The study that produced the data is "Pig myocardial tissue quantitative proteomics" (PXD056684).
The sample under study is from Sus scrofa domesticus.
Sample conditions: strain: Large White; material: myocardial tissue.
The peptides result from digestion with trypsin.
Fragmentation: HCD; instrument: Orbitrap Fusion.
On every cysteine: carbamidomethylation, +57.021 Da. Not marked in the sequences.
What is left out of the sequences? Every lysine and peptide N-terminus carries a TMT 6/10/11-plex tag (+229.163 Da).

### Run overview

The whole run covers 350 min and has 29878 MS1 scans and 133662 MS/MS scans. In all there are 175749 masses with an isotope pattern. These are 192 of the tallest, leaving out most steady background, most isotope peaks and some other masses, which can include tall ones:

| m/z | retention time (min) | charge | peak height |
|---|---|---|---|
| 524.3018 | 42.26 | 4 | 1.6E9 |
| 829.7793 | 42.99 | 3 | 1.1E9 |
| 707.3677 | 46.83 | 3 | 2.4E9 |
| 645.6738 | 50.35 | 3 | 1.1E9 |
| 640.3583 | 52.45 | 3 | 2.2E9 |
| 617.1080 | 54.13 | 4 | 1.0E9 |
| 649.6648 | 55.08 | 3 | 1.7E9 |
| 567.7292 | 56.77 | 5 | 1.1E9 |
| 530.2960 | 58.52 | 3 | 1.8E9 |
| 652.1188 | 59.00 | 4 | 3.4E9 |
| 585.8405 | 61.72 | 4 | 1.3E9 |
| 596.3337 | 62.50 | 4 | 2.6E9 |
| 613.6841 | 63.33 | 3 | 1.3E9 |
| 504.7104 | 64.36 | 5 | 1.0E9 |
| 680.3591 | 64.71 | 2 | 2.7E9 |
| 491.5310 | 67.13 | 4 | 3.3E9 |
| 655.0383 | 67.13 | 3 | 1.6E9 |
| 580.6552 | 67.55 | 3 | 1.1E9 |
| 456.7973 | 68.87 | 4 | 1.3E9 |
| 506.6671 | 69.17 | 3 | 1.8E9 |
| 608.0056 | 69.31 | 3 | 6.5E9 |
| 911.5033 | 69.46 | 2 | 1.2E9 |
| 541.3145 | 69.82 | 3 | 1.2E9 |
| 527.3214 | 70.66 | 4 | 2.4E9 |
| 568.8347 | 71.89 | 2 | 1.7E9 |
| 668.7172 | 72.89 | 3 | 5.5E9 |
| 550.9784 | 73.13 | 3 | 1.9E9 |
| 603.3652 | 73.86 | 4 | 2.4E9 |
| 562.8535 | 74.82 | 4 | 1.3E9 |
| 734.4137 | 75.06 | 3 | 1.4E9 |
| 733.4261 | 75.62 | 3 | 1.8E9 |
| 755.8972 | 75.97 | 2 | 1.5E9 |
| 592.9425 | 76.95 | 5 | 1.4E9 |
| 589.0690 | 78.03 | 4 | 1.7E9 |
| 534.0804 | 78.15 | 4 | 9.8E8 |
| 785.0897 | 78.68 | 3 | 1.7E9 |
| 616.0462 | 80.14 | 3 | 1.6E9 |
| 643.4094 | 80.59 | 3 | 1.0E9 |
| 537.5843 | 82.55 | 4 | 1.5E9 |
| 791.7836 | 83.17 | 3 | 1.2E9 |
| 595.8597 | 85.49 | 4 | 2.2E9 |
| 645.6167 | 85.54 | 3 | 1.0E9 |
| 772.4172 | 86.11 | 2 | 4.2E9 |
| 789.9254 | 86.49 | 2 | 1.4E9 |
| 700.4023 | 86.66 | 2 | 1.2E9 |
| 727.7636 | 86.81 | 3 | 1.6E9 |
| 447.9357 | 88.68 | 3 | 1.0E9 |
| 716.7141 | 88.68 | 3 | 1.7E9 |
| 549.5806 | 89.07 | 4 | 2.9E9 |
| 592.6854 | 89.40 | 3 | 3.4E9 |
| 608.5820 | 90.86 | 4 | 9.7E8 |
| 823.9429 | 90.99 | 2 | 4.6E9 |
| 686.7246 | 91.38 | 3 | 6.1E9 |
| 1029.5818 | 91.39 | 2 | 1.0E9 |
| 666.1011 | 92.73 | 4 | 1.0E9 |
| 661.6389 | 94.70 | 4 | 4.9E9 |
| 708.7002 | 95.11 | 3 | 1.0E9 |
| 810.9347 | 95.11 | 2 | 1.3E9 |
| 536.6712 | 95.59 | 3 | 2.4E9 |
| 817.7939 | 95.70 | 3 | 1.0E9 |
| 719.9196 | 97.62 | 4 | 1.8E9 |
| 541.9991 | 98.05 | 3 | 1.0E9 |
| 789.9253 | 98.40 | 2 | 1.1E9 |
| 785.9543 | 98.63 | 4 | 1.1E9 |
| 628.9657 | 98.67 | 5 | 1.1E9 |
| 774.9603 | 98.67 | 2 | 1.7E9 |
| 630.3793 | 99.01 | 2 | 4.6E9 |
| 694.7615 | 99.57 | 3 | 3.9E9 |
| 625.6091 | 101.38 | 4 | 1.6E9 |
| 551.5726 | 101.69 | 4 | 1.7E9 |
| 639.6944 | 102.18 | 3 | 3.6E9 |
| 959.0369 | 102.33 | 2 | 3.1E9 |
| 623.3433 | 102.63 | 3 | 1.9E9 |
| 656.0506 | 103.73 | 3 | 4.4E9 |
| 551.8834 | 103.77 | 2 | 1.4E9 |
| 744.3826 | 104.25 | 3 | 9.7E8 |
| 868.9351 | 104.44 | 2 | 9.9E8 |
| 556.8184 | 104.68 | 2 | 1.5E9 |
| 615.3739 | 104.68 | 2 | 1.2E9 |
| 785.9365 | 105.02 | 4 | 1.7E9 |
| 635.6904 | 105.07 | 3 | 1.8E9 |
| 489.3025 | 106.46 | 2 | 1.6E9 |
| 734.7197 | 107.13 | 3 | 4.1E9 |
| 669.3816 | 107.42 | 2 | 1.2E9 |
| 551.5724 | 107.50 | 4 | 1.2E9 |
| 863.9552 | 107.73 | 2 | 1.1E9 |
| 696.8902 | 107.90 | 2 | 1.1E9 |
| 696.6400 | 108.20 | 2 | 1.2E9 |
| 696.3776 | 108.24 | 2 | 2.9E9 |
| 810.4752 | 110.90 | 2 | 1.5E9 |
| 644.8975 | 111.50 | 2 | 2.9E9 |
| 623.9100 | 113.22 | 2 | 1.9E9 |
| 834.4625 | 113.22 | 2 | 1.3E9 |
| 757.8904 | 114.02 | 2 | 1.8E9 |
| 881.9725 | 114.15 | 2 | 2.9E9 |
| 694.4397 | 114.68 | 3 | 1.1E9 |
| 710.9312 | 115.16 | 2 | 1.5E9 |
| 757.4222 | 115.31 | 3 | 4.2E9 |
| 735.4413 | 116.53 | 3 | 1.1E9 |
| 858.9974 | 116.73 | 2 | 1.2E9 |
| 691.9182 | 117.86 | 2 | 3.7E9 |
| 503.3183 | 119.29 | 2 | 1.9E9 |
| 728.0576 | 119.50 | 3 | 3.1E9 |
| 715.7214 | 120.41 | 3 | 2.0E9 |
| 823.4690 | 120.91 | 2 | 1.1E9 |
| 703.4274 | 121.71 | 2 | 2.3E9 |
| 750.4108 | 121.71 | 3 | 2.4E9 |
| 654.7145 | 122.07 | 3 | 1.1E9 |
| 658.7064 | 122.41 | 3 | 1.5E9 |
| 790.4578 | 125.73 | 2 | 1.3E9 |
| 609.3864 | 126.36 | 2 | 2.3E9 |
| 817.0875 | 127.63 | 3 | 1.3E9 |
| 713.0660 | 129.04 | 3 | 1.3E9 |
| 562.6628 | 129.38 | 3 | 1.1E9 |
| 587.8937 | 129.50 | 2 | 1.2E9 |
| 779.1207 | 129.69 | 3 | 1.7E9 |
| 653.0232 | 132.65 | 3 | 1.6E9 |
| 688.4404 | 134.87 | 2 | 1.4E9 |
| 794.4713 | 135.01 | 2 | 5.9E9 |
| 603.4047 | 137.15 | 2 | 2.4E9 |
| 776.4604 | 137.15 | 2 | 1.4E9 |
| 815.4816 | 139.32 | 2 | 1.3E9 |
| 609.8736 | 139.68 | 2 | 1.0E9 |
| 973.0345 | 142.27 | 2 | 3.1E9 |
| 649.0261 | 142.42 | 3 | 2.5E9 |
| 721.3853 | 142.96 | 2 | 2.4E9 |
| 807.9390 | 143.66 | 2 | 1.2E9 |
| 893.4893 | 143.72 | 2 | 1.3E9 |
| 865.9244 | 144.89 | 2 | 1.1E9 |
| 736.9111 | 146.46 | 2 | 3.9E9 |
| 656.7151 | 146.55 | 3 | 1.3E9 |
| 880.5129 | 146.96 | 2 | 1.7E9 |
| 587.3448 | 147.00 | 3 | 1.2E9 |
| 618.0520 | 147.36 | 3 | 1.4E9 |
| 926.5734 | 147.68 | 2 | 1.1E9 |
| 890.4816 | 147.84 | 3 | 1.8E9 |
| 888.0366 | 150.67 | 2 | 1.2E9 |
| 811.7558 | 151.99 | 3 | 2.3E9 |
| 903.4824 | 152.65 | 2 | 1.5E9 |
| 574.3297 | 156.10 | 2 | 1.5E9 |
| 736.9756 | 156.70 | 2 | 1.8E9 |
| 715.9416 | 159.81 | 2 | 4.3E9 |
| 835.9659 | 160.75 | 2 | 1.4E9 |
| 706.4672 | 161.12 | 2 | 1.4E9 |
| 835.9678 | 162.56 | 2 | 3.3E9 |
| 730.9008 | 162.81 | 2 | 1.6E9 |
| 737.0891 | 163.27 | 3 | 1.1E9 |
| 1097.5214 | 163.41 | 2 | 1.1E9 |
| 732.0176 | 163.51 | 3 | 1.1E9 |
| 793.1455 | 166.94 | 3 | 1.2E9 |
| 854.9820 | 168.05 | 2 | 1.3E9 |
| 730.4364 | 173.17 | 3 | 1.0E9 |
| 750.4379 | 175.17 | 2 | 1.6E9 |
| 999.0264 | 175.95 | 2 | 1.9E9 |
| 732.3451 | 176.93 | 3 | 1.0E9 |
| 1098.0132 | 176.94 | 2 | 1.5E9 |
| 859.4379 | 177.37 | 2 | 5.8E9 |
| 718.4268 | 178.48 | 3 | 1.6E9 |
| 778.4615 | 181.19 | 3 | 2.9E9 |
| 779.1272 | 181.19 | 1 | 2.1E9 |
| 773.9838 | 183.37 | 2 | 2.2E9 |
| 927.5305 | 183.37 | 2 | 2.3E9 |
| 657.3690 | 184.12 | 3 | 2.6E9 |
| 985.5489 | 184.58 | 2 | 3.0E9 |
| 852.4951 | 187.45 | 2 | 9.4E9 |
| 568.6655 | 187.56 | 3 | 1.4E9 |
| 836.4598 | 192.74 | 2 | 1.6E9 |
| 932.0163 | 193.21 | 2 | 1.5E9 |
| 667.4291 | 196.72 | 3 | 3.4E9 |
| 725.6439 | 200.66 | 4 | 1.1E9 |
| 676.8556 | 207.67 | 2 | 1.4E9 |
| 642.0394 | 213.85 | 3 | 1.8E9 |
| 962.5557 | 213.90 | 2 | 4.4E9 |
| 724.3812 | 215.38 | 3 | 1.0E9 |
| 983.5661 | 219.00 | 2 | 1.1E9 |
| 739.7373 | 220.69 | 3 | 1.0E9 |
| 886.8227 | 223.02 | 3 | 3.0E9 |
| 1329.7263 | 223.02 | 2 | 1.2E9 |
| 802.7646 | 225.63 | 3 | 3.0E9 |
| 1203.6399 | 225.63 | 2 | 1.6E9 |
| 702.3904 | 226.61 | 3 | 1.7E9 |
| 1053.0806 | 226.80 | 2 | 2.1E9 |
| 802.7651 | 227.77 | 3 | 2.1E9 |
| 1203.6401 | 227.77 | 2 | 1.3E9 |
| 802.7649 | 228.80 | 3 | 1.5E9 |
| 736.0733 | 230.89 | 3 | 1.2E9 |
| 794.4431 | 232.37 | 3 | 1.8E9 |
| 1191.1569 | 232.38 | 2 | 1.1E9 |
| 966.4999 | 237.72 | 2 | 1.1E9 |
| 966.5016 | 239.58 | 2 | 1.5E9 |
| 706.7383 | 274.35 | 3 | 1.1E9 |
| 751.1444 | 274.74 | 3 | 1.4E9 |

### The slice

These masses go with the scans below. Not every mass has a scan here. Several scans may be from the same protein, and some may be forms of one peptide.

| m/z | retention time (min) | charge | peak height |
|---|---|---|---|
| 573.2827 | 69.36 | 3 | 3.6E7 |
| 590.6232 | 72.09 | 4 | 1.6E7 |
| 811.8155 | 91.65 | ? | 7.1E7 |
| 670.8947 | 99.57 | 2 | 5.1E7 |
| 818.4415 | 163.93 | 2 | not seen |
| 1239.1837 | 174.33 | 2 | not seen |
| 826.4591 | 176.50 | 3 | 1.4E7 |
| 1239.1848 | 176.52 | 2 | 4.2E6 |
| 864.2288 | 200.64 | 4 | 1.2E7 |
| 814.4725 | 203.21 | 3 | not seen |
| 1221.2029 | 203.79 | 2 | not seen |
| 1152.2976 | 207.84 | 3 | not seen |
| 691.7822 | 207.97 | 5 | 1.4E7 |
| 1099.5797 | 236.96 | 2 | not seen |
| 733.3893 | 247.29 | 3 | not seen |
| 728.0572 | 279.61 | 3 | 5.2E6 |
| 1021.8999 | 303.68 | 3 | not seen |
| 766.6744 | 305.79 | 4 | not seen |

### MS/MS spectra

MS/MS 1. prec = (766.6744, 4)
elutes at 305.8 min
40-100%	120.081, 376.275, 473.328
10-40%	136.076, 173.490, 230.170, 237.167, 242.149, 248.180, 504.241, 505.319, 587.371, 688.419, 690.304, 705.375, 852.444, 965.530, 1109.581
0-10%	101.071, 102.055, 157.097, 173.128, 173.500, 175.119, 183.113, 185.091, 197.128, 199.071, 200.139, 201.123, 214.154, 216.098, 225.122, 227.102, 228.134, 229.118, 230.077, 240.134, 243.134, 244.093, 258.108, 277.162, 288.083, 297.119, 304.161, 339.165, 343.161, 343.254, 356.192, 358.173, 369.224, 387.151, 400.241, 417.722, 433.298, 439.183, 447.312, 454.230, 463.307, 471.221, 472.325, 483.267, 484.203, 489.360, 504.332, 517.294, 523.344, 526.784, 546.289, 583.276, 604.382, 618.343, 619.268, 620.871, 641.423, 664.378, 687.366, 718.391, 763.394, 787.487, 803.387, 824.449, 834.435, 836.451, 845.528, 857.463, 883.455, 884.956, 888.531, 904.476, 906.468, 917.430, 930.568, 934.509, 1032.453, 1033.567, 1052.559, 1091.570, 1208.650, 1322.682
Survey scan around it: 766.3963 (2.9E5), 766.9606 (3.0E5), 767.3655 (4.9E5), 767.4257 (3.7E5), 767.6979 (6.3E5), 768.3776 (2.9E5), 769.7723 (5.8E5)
Best candidate: TWTSFLSGVNIQIVGDDLTVTNPK
Est. probability: 0.99
Other possibilities: none
Ions assigned:
- 101.07: Q immonium
- 120.08: F immonium
- 157.10: internal GV
- 173.13: internal LS-CO
- 183.11: internal LS-H2O
- 200.14: internal NI-CO
- 201.12: internal LS
- 214.15: internal IQ-CO
- 216.10: internal TN
- 228.13: internal NI
- 229.12: internal DL
- 230.17: whole tag
- 237.17: y2²⁺
- 242.15: internal IQ
- 288.08: internal GDD
- 356.19: internal NIQ
- 358.17: internal SGVN
- 376.28: y1
- 387.15: internal VGDD
- 473.33: y2
- 517.29: b2
- 587.37: y3
- 618.34: b3
- 687.37: b4-H2O
- 688.42: y4
- 705.38: b4
- 787.49: y5
- 824.45: a5
- 834.44: b5-H2O
- 852.44: b5
- 888.53: y6
- 965.53: b6
- 1052.56: b7
- 1091.57: b8-H2O
- 1109.58: b8
- 1208.65: b9
- 1322.68: b10

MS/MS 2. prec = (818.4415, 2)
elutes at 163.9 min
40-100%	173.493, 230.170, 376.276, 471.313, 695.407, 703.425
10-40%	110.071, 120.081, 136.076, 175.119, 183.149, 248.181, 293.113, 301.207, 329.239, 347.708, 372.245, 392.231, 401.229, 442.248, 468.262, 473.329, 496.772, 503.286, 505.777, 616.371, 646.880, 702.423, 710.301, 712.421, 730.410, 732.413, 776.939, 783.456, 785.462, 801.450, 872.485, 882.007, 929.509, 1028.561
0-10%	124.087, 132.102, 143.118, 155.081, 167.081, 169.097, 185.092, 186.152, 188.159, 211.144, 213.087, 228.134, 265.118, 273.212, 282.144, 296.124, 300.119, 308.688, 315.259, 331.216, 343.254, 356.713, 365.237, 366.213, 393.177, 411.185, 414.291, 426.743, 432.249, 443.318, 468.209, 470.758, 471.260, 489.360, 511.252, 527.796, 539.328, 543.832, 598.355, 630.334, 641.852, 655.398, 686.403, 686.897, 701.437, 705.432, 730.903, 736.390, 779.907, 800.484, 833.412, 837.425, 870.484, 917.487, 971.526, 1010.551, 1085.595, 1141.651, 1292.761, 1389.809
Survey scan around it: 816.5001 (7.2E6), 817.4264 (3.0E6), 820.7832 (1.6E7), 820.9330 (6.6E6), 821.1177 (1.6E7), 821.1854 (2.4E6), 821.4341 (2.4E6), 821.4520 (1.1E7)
Best candidate: AAVPSGASTGIYEAL
Est. probability: 0.99
Other possibilities: none
Ions assigned:
- 132.10: y1
- 136.08: Y immonium
- 230.17: whole tag
- 273.21: a1
- 301.21: b1
- 372.25: b2
- 443.32: a3
- 471.31: b3
- 655.40: b5
- 712.42: b6
- 783.46: b7
- 870.48: b8
- 1010.55: b10-H2O
- 1028.56: b10
- 1141.65: b11

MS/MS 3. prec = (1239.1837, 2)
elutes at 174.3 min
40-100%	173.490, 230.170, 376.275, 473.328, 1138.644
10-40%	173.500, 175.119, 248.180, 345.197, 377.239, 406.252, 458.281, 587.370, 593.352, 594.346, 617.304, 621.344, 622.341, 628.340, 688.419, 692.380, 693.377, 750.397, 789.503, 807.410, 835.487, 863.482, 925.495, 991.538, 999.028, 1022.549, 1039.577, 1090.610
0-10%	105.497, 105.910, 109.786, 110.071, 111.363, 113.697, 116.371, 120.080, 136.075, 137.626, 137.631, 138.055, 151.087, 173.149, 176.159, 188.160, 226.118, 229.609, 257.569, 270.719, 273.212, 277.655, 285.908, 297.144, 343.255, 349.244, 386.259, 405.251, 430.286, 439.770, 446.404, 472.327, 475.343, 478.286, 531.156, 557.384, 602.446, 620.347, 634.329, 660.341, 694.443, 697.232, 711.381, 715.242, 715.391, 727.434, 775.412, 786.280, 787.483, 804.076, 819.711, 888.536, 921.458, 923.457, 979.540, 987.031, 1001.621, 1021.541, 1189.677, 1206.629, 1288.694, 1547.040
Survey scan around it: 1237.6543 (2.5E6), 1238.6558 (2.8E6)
Best candidate: FTGSAGIQVVGDDLTVTNPK
Est. probability: 0.99
Other possibilities: none
Ions assigned:
- 120.08: F immonium
- 230.17: whole tag
- 349.24: a1
- 376.28: y1
- 377.24: b1
- 473.33: y2
- 478.29: b2
- 587.37: y3
- 594.35: a4
- 622.34: b4
- 688.42: y4
- 693.38: b5
- 750.40: b6
- 787.48: y5
- 835.49: a7
- 863.48: b7
- 888.54: y6
- 991.54: b8
- 1001.62: y7
- 1090.61: b9
- 1189.68: b10
- 1288.69: y10

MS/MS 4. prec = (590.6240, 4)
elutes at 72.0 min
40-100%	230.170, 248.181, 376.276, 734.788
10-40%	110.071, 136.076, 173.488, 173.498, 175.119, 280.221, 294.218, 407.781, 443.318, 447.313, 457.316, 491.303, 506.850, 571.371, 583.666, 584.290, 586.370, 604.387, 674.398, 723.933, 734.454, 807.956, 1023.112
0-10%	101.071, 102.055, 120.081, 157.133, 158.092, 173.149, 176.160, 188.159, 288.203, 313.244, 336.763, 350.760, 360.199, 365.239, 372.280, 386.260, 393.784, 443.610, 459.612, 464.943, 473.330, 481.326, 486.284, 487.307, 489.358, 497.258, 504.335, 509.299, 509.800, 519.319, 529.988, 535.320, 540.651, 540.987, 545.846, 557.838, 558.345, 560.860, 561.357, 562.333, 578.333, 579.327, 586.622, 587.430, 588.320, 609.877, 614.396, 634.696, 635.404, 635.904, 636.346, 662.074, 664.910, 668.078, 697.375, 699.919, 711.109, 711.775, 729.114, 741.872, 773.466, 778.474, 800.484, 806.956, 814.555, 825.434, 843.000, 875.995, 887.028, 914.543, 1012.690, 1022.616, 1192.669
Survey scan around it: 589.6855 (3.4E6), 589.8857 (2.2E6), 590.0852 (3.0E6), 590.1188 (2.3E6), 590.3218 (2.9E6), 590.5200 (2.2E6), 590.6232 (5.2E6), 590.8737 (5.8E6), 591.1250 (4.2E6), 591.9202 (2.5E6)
Best candidate: KLNVVEQEKIDK
Est. probability: 0.99
Other possibilities: none
Ions assigned:
- 101.07: Q immonium
- 102.06: E immonium
- 230.17: whole tag
- 294.22: b1²⁺
- 350.76: b2²⁺
- 376.28: y1
- 407.78: b3²⁺
- 457.32: b4²⁺
- 481.33: y4²⁺
- 491.30: y2
- 506.85: b5²⁺
- 545.85: y5²⁺
- 571.37: b6²⁺
- 586.37: p-NH3⁴⁺
- 586.62: p-NH3⁴⁺ 13C
- 587.43: b1
- 604.39: y3
- 609.88: y6²⁺
- 635.40: b7²⁺
- 635.90: b7²⁺ 13C
- 662.07: b11³⁺
- 674.40: y7²⁺
- 699.92: b8²⁺
- 723.93: y8²⁺
- 773.47: y9²⁺
- 814.56: b3
- 887.03: y11²⁺
- 1012.69: b5
Probable second peptide in the scan: KKM[+15.9949]EGDLNEMEIQLSHANR (5+, m/z 590.12): y1 175.12, y3 360.20, y4 497.26, y5 584.29, y6 697.38, y7 825.43

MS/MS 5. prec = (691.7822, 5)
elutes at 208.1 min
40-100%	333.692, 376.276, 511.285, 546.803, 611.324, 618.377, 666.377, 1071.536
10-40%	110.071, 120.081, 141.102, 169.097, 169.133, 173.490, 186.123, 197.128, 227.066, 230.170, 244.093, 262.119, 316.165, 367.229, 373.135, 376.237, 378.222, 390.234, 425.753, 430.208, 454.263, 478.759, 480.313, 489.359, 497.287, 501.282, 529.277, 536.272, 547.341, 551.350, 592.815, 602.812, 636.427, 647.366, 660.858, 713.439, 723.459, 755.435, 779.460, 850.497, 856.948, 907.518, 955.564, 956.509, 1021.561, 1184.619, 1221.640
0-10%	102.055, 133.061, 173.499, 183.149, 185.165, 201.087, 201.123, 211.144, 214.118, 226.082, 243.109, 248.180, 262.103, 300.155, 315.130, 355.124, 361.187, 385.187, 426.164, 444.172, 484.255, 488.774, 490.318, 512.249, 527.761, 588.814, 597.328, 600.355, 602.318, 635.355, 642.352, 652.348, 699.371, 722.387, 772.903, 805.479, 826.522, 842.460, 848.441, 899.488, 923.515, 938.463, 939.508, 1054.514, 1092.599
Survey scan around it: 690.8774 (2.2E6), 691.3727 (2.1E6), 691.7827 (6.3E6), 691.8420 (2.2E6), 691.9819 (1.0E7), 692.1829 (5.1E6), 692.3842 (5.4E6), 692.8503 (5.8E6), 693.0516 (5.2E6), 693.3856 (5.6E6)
Best candidate: HIADLAGNAEVILPVPAFNVIN[+0.9840]GGSHAGNK
Est. probability: 0.99
Other possibilities: none
Ions assigned:
- 102.06: E immonium
- 110.07: H immonium
- 120.08: F immonium
- 141.10: internal PA-CO
- 169.10: internal PA
- 169.13: internal PV-CO
- 183.15: internal LP-CO
- 186.12: internal NV-CO
- 197.13: internal PV
- 201.09: internal AE
- 211.14: internal LP
- 214.12: internal NV
- 230.17: whole tag
- 243.11: internal AGN
- 262.12: internal FN
- 300.16: internal IAD
- 315.13: internal NAE
- 316.17: internal PAF
- 333.69: b4²⁺
- 361.19: internal FNV
- 367.23: b1
- 376.28: y1
- 378.22: y5²⁺
- 390.23: b5²⁺
- 425.75: b6²⁺
- 430.21: internal PAFN
- 454.26: b7²⁺
- 478.76: y8²⁺
- 480.31: b2
- 490.32: y2
- 511.29: b8²⁺
- 527.76: y9-NH3²⁺
- 529.28: internal PAFNV
- 536.27: y9²⁺
- 546.80: b9²⁺
- 547.34: y3
- 551.35: b3
- 592.82: y10²⁺
- 602.32: b10-H2O²⁺
- 602.81: b10-NH3²⁺
- 611.32: b10²⁺
- 618.38: y4
- 642.35: y11²⁺
- 652.35: b11-NH3²⁺
- 660.86: b11²⁺
- 666.38: b4
- 699.37: y12²⁺
- 755.44: y5
- 772.90: y13²⁺
- 779.46: b5
- 842.46: y6
- 848.44: y15-NH3²⁺
- 850.50: b6
- 856.95: y15²⁺
- 899.49: y7
- 907.52: b7
- 956.51: y8
- 1021.56: b8
- 1054.51: y9-NH3
- 1071.54: y9
- 1092.60: b9
- 1184.62: y10
- 1221.64: b10

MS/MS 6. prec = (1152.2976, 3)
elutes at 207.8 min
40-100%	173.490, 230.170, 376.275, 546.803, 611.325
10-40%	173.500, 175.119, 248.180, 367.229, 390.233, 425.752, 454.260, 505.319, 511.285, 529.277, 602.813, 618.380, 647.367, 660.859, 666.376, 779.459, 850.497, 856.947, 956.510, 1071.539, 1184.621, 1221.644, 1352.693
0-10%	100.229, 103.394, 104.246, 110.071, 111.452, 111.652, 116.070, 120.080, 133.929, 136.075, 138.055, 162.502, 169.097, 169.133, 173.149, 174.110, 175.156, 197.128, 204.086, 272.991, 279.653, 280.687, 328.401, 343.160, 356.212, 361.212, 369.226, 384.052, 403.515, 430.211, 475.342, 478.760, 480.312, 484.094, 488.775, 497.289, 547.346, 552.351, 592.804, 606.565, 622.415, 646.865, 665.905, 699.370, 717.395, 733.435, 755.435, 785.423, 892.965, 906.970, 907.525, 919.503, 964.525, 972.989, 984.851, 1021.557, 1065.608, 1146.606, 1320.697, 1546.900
The same neutral mass as scan 5, at another charge and at about the same time. Shared peaks include scan 5's y4, y5, y8, y8²⁺, y9, y10, y12²⁺ and y15²⁺.
Best candidate: HIADLAGNAEVILPVPAFNVIN[+0.9840]GGSHAGNK
Est. probability: 0.99
Other possibilities: none
Ions assigned:
- 110.07: H immonium
- 120.08: F immonium
- 169.10: internal PA
- 169.13: internal PV-CO
- 197.13: internal PV
- 230.17: whole tag
- 343.16: internal IN[+0.9840]GG
- 367.23: b1
- 376.28: y1
- 390.23: b5²⁺
- 425.75: b6²⁺
- 430.21: internal PAFN
- 454.26: b7²⁺
- 478.76: y8²⁺
- 480.31: b2
- 511.29: b8²⁺
- 529.28: internal PAFNV
- 546.80: b9²⁺
- 547.35: y3
- 602.81: b10-NH3²⁺
- 611.33: b10²⁺
- 618.38: y4
- 660.86: b11²⁺
- 666.38: b4
- 699.37: y12²⁺
- 717.40: b12²⁺
- 755.44: y5
- 779.46: b5
- 850.50: b6
- 856.95: y15²⁺
- 907.53: b7
- 956.51: y8
- 1021.56: b8
- 1071.54: y9
- 1184.62: y10
- 1221.64: b10
- 1320.70: b11

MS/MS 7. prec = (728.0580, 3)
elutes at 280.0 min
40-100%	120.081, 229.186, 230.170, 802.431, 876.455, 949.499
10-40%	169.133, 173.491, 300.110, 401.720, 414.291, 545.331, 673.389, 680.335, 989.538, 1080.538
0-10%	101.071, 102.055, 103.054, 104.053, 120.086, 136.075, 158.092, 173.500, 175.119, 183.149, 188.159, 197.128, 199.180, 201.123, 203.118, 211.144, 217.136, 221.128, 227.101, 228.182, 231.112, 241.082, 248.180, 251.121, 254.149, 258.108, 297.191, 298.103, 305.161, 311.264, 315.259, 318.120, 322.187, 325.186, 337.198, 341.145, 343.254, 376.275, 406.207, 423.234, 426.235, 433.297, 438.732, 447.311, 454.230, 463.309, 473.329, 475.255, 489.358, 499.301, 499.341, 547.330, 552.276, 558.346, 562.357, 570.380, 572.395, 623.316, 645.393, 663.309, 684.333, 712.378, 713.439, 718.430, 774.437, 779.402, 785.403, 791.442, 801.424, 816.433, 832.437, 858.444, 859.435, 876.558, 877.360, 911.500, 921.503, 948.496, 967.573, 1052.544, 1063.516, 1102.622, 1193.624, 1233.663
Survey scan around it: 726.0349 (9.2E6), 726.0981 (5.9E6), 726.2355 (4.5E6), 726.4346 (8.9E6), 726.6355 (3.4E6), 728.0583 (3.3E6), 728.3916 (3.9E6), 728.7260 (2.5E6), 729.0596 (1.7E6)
Best candidate: LAMQEFMILPVGAETFR
Est. probability: 0.99
Other possibilities: none
Ions assigned:
- 101.07: Q immonium
- 102.06: E immonium
- 104.05: M immonium
- 120.08: F immonium
- 158.09: y1-NH3
- 169.13: internal PV-CO
- 175.12: y1
- 183.15: internal LP-CO
- 197.13: internal PV
- 203.12: y3-H2O²⁺
- 211.14: internal LP
- 230.17: whole tag
- 254.15: internal PVG
- 258.11: internal QE
- 305.16: y2-NH3
- 315.26: a1
- 322.19: y2
- 325.19: internal PVGA
- 343.25: b1
- 406.21: y3-NH3
- 414.29: b2
- 423.23: y3
- 438.73: y8²⁺
- 454.23: internal PVGAE
- 545.33: b3
- 552.28: y4
- 623.32: y5
- 645.39: a4
- 663.31: y6-NH3
- 673.39: b4
- 680.34: y6
- 774.44: a5
- 779.40: y7
- 785.40: b5-NH3
- 802.43: b5
- 858.44: y8-H2O
- 859.44: y8-NH3
- 876.46: y8
- 921.50: a6
- 949.50: b6
- 989.54: y9
- 1052.54: a7
- 1063.52: b7-NH3
- 1080.54: b7
- 1102.62: y10
- 1193.62: b8
- 1233.66: y11

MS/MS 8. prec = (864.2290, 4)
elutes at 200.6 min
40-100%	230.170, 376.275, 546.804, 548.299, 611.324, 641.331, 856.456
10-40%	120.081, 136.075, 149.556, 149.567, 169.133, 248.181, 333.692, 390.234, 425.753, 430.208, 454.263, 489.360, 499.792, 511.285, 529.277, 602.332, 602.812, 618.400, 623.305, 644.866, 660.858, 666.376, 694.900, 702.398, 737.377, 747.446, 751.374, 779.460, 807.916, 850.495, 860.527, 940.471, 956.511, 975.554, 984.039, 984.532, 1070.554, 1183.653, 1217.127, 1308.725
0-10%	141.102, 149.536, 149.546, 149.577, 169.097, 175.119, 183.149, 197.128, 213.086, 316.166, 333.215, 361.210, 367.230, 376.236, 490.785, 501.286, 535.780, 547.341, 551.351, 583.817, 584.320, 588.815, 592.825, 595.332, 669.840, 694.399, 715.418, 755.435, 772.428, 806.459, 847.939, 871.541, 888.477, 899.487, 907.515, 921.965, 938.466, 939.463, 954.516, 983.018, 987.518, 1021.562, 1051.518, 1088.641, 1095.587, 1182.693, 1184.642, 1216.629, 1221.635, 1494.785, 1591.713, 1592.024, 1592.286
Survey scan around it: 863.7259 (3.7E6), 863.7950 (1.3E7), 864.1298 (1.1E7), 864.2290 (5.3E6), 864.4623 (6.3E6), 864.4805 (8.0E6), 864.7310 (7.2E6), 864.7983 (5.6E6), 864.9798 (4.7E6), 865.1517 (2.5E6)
Compared with scan 6, the neutral mass is about 0.98 Da lighter. The peaks in common include scan 6's b9²⁺, b10, b10²⁺, b11²⁺, y1, y3, y5 and y8. Shifted by that mass, divided by the ion's charge: that scan's y9 to 1070.55, y15²⁺ to 856.46.
Best candidate: HIADLAGNAEVILPVPAFNVINGGSHAGNK
Est. probability: 0.99
Other possibilities: none
Ions assigned:
- 120.08: F immonium
- 230.17: whole tag
- 316.17: internal PAF
- 333.69: b4²⁺
- 367.23: b1
- 376.28: y1
- 390.23: b5²⁺
- 425.75: b6²⁺
- 430.21: internal PAFN
- 454.26: b7²⁺
- 511.29: b8²⁺
- 529.28: internal PAFNV
- 535.78: y9²⁺
- 546.80: b9²⁺
- 547.34: y3
- 551.35: b3
- 602.81: b10-NH3²⁺
- 611.32: b10²⁺
- 660.86: b11²⁺
- 666.38: b4
- 755.44: y5
- 779.46: b5
- 847.94: y15-NH3²⁺
- 850.50: b6
- 856.46: y15²⁺
- 899.49: y7
- 907.52: b7
- 954.52: y17²⁺
- 956.51: y8
- 1021.56: b8
- 1070.55: y9
- 1221.64: b10

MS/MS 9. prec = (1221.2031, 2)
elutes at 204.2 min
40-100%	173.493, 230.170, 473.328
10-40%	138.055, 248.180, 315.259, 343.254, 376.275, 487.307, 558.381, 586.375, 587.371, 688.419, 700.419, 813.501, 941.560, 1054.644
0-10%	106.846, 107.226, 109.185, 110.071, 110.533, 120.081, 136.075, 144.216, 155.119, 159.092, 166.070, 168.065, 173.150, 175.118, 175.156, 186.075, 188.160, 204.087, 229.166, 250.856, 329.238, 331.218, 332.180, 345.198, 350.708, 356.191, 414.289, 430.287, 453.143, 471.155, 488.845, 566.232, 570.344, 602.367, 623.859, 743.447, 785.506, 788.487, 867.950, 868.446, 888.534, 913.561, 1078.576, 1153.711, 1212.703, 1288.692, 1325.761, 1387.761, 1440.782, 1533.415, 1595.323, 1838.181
Relative to scan 1, this peptide measures about 622.28 Da lighter. Recurring here: that scan's y1, y2, y3, y4 and y6. Shifted by that mass: that scan's b6 to 343.25 (b1 here), b7 to 430.29 (b2 here), b8 to 487.31 (b3 here), b9 to 586.38 (b4 here), b10 to 700.42 (b5 here).
Best candidate: LSGVNIQIVGDDLTVTNPK
Est. probability: 0.99
Other possibilities: none
Ions assigned:
- 230.17: whole tag
- 315.26: a1
- 343.25: b1
- 356.19: internal NIQ
- 376.28: y1
- 430.29: b2
- 473.33: y2
- 487.31: b3
- 558.38: a4
- 570.34: y3-NH3
- 586.38: b4
- 587.37: y3
- 688.42: y4
- 700.42: b5
- 785.51: a6
- 813.50: b6
- 888.53: y6
- 913.56: a7
- 941.56: b7
- 1054.64: b8
- 1153.71: b9
- 1288.69: y10
- 1325.76: b11
- 1387.76: y11
- 1440.78: b12

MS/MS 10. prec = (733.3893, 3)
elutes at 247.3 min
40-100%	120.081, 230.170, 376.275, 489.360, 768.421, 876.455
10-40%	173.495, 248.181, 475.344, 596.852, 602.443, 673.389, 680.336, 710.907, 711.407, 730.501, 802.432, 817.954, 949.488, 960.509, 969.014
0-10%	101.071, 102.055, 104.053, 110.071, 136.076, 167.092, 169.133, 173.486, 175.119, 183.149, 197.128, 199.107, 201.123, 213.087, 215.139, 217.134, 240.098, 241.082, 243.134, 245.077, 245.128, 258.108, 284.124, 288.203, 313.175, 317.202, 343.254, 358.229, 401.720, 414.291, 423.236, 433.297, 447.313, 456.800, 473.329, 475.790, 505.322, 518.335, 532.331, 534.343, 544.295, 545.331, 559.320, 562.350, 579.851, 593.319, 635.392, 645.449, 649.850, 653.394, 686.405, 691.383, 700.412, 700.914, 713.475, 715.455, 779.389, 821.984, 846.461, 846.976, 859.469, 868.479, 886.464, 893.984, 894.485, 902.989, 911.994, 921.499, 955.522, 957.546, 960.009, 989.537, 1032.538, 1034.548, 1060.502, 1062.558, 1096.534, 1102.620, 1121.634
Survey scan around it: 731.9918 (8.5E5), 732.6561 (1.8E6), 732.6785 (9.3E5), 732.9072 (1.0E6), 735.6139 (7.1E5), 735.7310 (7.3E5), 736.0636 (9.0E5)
Compared with scan 7, this peptide measures about 15.99 Da heavier. Shared peaks include that scan's b4, b5, y1, y3, y6, y8, y9 and y10. Shifted by that mass: that scan's b7 to 1096.53.
Best candidate: LAMQEFM[+15.9949]ILPVGAETFR
Est. probability: 0.99
Other possibilities: none
Ions assigned:
- 101.07: Q immonium
- 102.06: E immonium
- 104.05: M immonium
- 120.08: F immonium
- 175.12: y1
- 230.17: whole tag
- 240.10: internal GAE-H2O
- 258.11: internal GAE
- 343.25: b1
- 414.29: b2
- 423.24: y3
- 545.33: b3
- 673.39: b4
- 680.34: y6
- 802.43: b5
- 876.46: y8
- 989.54: y9
- 1032.54: b7-CH4SO
- 1096.53: b7
- 1102.62: y10

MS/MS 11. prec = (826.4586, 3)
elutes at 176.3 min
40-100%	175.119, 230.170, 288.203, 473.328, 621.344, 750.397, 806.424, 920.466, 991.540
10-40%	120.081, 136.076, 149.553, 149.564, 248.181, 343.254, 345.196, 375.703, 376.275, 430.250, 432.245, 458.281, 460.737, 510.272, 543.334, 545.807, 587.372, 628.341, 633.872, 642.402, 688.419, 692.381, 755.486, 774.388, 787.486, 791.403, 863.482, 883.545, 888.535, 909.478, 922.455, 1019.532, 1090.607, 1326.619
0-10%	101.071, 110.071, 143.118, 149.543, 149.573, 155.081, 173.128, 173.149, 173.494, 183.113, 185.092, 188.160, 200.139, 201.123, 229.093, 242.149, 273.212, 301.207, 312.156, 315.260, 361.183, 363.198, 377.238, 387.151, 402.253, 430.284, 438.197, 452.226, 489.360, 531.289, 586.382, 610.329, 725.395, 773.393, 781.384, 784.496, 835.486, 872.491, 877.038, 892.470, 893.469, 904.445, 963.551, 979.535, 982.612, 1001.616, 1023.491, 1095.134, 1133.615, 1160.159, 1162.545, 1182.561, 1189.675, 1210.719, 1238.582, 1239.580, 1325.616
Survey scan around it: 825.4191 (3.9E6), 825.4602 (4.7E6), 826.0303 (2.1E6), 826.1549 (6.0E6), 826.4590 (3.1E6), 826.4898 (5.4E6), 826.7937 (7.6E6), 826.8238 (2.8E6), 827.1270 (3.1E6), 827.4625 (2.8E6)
The same neutral mass as scan 3, at another charge, but 2 min later. The peaks in common include that scan's b10, y1, y2, y3, y4, y5, y6 and y7.
Best candidate: FTGSAGIQVVGDDLTVTNPK
Est. probability: 0.99
Other possibilities: none
Ions assigned:
- 101.07: Q immonium
- 120.08: F immonium
- 230.17: whole tag
- 242.15: internal AGI
- 376.28: y1
- 377.24: b1
- 387.15: internal VGDD
- 473.33: y2
- 587.37: y3
- 688.42: y4
- 750.40: b6
- 787.49: y5
- 835.49: a7
- 863.48: b7
- 888.54: y6
- 963.55: a8
- 991.54: b8
- 1001.62: y7
- 1090.61: b9
- 1189.68: b10
Probable second peptide in the scan: AELVLQVIDKPSPPQDIR (3+, m/z 826.16): y1 175.12, y2 288.20, b2 430.25, y4 531.29, b3 543.33, y5 628.34, b4 642.40, y6 725.40, b5 755.49, b6 883.55, y8 909.48, b7 982.61, b9 1210.72

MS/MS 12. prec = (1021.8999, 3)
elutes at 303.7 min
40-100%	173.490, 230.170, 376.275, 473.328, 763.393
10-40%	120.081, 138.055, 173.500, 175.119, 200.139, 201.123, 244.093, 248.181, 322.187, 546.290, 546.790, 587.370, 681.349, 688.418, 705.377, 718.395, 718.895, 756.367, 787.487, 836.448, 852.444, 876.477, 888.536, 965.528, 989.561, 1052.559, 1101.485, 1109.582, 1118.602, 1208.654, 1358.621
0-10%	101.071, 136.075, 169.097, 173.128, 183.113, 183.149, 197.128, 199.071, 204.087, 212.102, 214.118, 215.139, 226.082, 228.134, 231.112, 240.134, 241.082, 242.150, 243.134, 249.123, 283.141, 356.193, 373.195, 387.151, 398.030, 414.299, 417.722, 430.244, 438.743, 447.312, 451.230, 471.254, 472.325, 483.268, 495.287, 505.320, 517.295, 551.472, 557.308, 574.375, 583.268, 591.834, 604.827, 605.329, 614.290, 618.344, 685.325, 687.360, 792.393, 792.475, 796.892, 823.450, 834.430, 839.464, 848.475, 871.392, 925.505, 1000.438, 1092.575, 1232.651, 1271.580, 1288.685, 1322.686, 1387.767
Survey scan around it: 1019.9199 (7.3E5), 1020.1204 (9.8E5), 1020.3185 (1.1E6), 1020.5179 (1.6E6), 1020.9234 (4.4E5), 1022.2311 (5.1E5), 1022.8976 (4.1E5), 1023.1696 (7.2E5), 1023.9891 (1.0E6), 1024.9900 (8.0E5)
The same neutral mass as scan 1, at another charge, but 2 min earlier. The peaks in common include scan 1's b9, b10, y1, y2, y3, y4, y5 and y6.
Best candidate: TWTSFLSGVNIQIVGDDLTVTNPK
Est. probability: 0.99
Other possibilities: none
Ions assigned:
- 101.07: Q immonium
- 120.08: F immonium
- 230.17: whole tag
- 356.19: internal NIQ
- 376.28: y1
- 387.15: internal VGDD
- 473.33: y2
- 517.30: b2
- 587.37: y3
- 618.34: b3
- 687.36: b4-H2O
- 688.42: y4
- 705.38: b4
- 787.49: y5
- 834.43: b5-H2O
- 852.44: b5
- 888.54: y6
- 965.53: b6
- 1052.56: b7
- 1109.58: b8
- 1208.65: b9
- 1288.69: y10
- 1322.69: b10
- 1387.77: y11

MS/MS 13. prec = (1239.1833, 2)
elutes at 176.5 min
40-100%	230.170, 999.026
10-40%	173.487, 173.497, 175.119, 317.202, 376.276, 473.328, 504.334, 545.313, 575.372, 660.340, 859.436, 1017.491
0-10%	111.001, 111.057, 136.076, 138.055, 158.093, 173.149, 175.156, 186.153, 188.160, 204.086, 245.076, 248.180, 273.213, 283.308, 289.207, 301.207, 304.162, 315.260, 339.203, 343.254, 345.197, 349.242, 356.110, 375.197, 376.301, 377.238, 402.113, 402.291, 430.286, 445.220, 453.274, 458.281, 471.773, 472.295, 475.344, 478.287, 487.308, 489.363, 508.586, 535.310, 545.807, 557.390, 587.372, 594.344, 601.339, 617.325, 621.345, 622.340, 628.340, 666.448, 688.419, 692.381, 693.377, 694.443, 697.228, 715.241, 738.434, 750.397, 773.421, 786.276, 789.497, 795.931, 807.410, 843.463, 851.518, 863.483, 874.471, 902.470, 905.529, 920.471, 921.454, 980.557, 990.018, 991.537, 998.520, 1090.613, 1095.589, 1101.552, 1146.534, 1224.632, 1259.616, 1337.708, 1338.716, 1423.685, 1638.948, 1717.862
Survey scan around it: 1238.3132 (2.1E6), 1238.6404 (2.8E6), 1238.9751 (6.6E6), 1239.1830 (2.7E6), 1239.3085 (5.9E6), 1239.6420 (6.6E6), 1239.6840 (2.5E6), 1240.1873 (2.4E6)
The same precursor as scan 3, but 2 min later. Recurring here: that scan's b6, b7, b8, b9, y1, y2, y3 and y4.
Best candidate: FTGSAGIQVVGDDLTVTNPK
Est. probability: 0.99
Other possibilities: none
Ions assigned:
- 230.17: whole tag
- 349.24: a1
- 376.28: y1
- 377.24: b1
- 473.33: y2
- 478.29: b2
- 535.31: b3
- 587.37: y3
- 594.34: a4
- 622.34: b4
- 688.42: y4
- 693.38: b5
- 750.40: b6
- 863.48: b7
- 991.54: b8
- 1090.61: b9

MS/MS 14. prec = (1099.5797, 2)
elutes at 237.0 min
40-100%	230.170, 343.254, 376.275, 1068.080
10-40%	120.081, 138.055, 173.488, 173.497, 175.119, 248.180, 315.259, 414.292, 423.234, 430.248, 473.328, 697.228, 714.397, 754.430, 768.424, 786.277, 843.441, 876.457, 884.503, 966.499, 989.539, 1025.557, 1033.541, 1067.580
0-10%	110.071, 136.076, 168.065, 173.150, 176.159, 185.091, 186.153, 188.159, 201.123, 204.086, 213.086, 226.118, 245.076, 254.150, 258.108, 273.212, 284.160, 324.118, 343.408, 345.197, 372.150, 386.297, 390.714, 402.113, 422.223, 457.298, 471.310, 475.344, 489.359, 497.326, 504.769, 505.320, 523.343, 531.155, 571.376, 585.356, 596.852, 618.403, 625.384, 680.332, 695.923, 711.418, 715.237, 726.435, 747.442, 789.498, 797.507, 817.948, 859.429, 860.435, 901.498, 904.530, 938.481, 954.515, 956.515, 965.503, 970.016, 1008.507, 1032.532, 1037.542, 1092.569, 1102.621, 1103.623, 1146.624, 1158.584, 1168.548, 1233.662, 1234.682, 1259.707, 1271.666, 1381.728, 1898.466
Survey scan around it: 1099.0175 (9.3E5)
Same neutral mass as scan 10, at another charge, but 10 min earlier. A modification may sit on another residue here, which would move the fragments between the two sites. Shared peaks include that scan's b1, b2, y1, y3, y6, y8, y9 and y10.
Best candidate: LAM[+15.9949]QEFMILPVGAETFR
Est. probability: 0.98
Other possibilities: none
Ions assigned:
- 120.08: F immonium
- 175.12: y1
- 230.17: whole tag
- 315.26: a1
- 343.25: b1
- 386.30: a2
- 414.29: b2
- 423.23: y3
- 497.33: b3-CH4SO
- 625.38: b4-CH4SO
- 680.33: y6
- 754.43: b5-CH4SO
- 859.43: y8-NH3
- 860.44: y8-NH3 13C
- 876.46: y8
- 901.50: b6-CH4SO
- 965.50: b6
- 989.54: y9
- 1032.53: b7-CH4SO
- 1067.58: p-CH4SO²⁺
- 1102.62: y10
- 1103.62: y10 13C
- 1233.66: y11

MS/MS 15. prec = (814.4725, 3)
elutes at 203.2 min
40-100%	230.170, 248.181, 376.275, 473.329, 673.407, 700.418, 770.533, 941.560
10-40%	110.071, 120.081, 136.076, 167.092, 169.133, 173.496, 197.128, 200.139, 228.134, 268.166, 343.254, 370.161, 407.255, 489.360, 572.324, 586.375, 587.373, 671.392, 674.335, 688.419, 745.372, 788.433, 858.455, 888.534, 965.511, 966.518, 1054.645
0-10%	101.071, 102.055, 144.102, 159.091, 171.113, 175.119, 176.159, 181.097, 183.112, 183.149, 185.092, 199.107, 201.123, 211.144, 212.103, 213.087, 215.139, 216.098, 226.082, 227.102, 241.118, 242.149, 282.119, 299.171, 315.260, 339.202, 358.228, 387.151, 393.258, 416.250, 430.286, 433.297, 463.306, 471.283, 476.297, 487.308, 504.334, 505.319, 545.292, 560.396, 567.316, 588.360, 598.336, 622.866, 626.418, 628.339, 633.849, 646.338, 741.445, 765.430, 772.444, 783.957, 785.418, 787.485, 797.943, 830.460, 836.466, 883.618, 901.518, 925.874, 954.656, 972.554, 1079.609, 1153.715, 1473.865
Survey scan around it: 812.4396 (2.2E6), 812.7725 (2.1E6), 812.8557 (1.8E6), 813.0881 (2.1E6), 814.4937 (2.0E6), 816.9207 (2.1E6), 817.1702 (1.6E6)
The same neutral mass as scan 9, in a different charge state. Recurring here: that scan's b7, b8, b9, y1, y2, y3, y4 and y6.
Best candidate: LSGVNIQIVGDDLTVTNPK
Est. probability: 0.99
Other possibilities: none
Ions assigned:
- 101.07: Q immonium
- 230.17: whole tag
- 315.26: a1
- 343.25: b1
- 376.28: y1
- 387.15: internal VGDD
- 430.29: b2
- 473.33: y2
- 487.31: b3
- 586.38: b4
- 587.37: y3
- 671.39: y4-NH3
- 688.42: y4
- 700.42: b5
- 787.49: y5
- 888.53: y6
- 941.56: b7
- 1054.65: b8
- 1153.72: b9

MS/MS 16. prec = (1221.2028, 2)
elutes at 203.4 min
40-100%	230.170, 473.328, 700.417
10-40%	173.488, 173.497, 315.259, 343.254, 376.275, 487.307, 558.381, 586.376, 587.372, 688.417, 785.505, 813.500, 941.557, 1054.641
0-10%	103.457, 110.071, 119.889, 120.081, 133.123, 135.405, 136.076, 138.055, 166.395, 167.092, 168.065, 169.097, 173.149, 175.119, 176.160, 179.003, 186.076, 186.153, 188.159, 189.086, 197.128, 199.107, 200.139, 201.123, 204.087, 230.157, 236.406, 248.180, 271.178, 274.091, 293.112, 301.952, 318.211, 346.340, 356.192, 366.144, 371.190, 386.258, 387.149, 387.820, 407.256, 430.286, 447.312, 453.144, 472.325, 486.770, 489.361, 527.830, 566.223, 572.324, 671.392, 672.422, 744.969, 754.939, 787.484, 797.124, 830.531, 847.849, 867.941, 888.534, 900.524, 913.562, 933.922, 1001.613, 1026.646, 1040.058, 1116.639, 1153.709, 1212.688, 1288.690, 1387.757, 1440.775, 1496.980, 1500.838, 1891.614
Same precursor as scan 9. Recurring here: that scan's b12, y1, y2, y3, y4, y6, y10 and y11.
Best candidate: LSGVNIQIVGDDLTVTNPK
Est. probability: 0.99
Other possibilities: none
Ions assigned:
- 201.12: internal TV
- 230.17: whole tag
- 315.26: a1
- 343.25: b1
- 356.19: internal NIQ
- 376.28: y1
- 387.15: internal VGDD
- 430.29: b2
- 473.33: y2
- 487.31: b3
- 558.38: a4
- 586.38: b4
- 587.37: y3
- 671.39: y4-NH3
- 672.42: a5
- 688.42: y4
- 700.42: b5
- 785.51: a6
- 787.48: y5
- 813.50: b6
- 888.53: y6
- 913.56: a7
- 941.56: b7
- 1001.61: y7
- 1026.65: a8
- 1054.64: b8
- 1116.64: y8
- 1153.71: b9
- 1212.69: p-NH3²⁺
- 1288.69: y10
- 1387.76: y11
- 1440.78: b12
- 1500.84: y12

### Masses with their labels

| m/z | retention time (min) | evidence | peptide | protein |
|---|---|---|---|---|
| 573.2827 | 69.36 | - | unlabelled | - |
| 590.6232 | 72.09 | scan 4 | KLNVVEQEKIDK | a variant or close relative of ENO3 |
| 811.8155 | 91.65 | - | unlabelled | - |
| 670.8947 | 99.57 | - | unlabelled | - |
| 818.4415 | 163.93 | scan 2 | AAVPSGASTGIYEAL | ENO3 |
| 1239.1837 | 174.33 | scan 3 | FTGSAGIQVVGDDLTVTNPK | a variant or close relative of ENO3 |
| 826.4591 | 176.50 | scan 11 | FTGSAGIQVVGDDLTVTNPK | a variant or close relative of ENO3 |
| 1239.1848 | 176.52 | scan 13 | FTGSAGIQVVGDDLTVTNPK | a variant or close relative of ENO3 |
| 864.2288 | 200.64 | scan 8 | HIADLAGNAEVILPVPAFNVINGGSHAGNK | a variant or close relative of ENO3 |
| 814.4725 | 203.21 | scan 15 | LSGVNIQIVGDDLTVTNPK | a variant or close relative of ENO3 |
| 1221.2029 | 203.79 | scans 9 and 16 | LSGVNIQIVGDDLTVTNPK | a variant or close relative of ENO3 |
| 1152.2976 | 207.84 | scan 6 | HIADLAGNAEVILPVPAFNVIN[+0.9840]GGSHAGNK | a variant or close relative of ENO3 |
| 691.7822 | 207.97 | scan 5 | HIADLAGNAEVILPVPAFNVIN[+0.9840]GGSHAGNK | a variant or close relative of ENO3 |
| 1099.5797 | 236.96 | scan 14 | LAM[+15.9949]QEFMILPVGAETFR | a variant or close relative of ENO3 |
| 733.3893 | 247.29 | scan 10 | LAMQEFM[+15.9949]ILPVGAETFR | a variant or close relative of ENO3 |
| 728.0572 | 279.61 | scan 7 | LAMQEFMILPVGAETFR | a variant or close relative of ENO3 |
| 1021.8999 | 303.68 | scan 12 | TWTSFLSGVNIQIVGDDLTVTNPK | a variant or close relative of ENO3 |
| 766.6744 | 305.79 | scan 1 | TWTSFLSGVNIQIVGDDLTVTNPK | a variant or close relative of ENO3 |

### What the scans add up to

- Scans 1, 2, 3, 4, 5, 6, 7, 8, 9, 10, 11, 12, 13, 14, 15 and 16: 7 peptides of Beta-enolase (ENO3, Q1KYT0) or of its close relatives.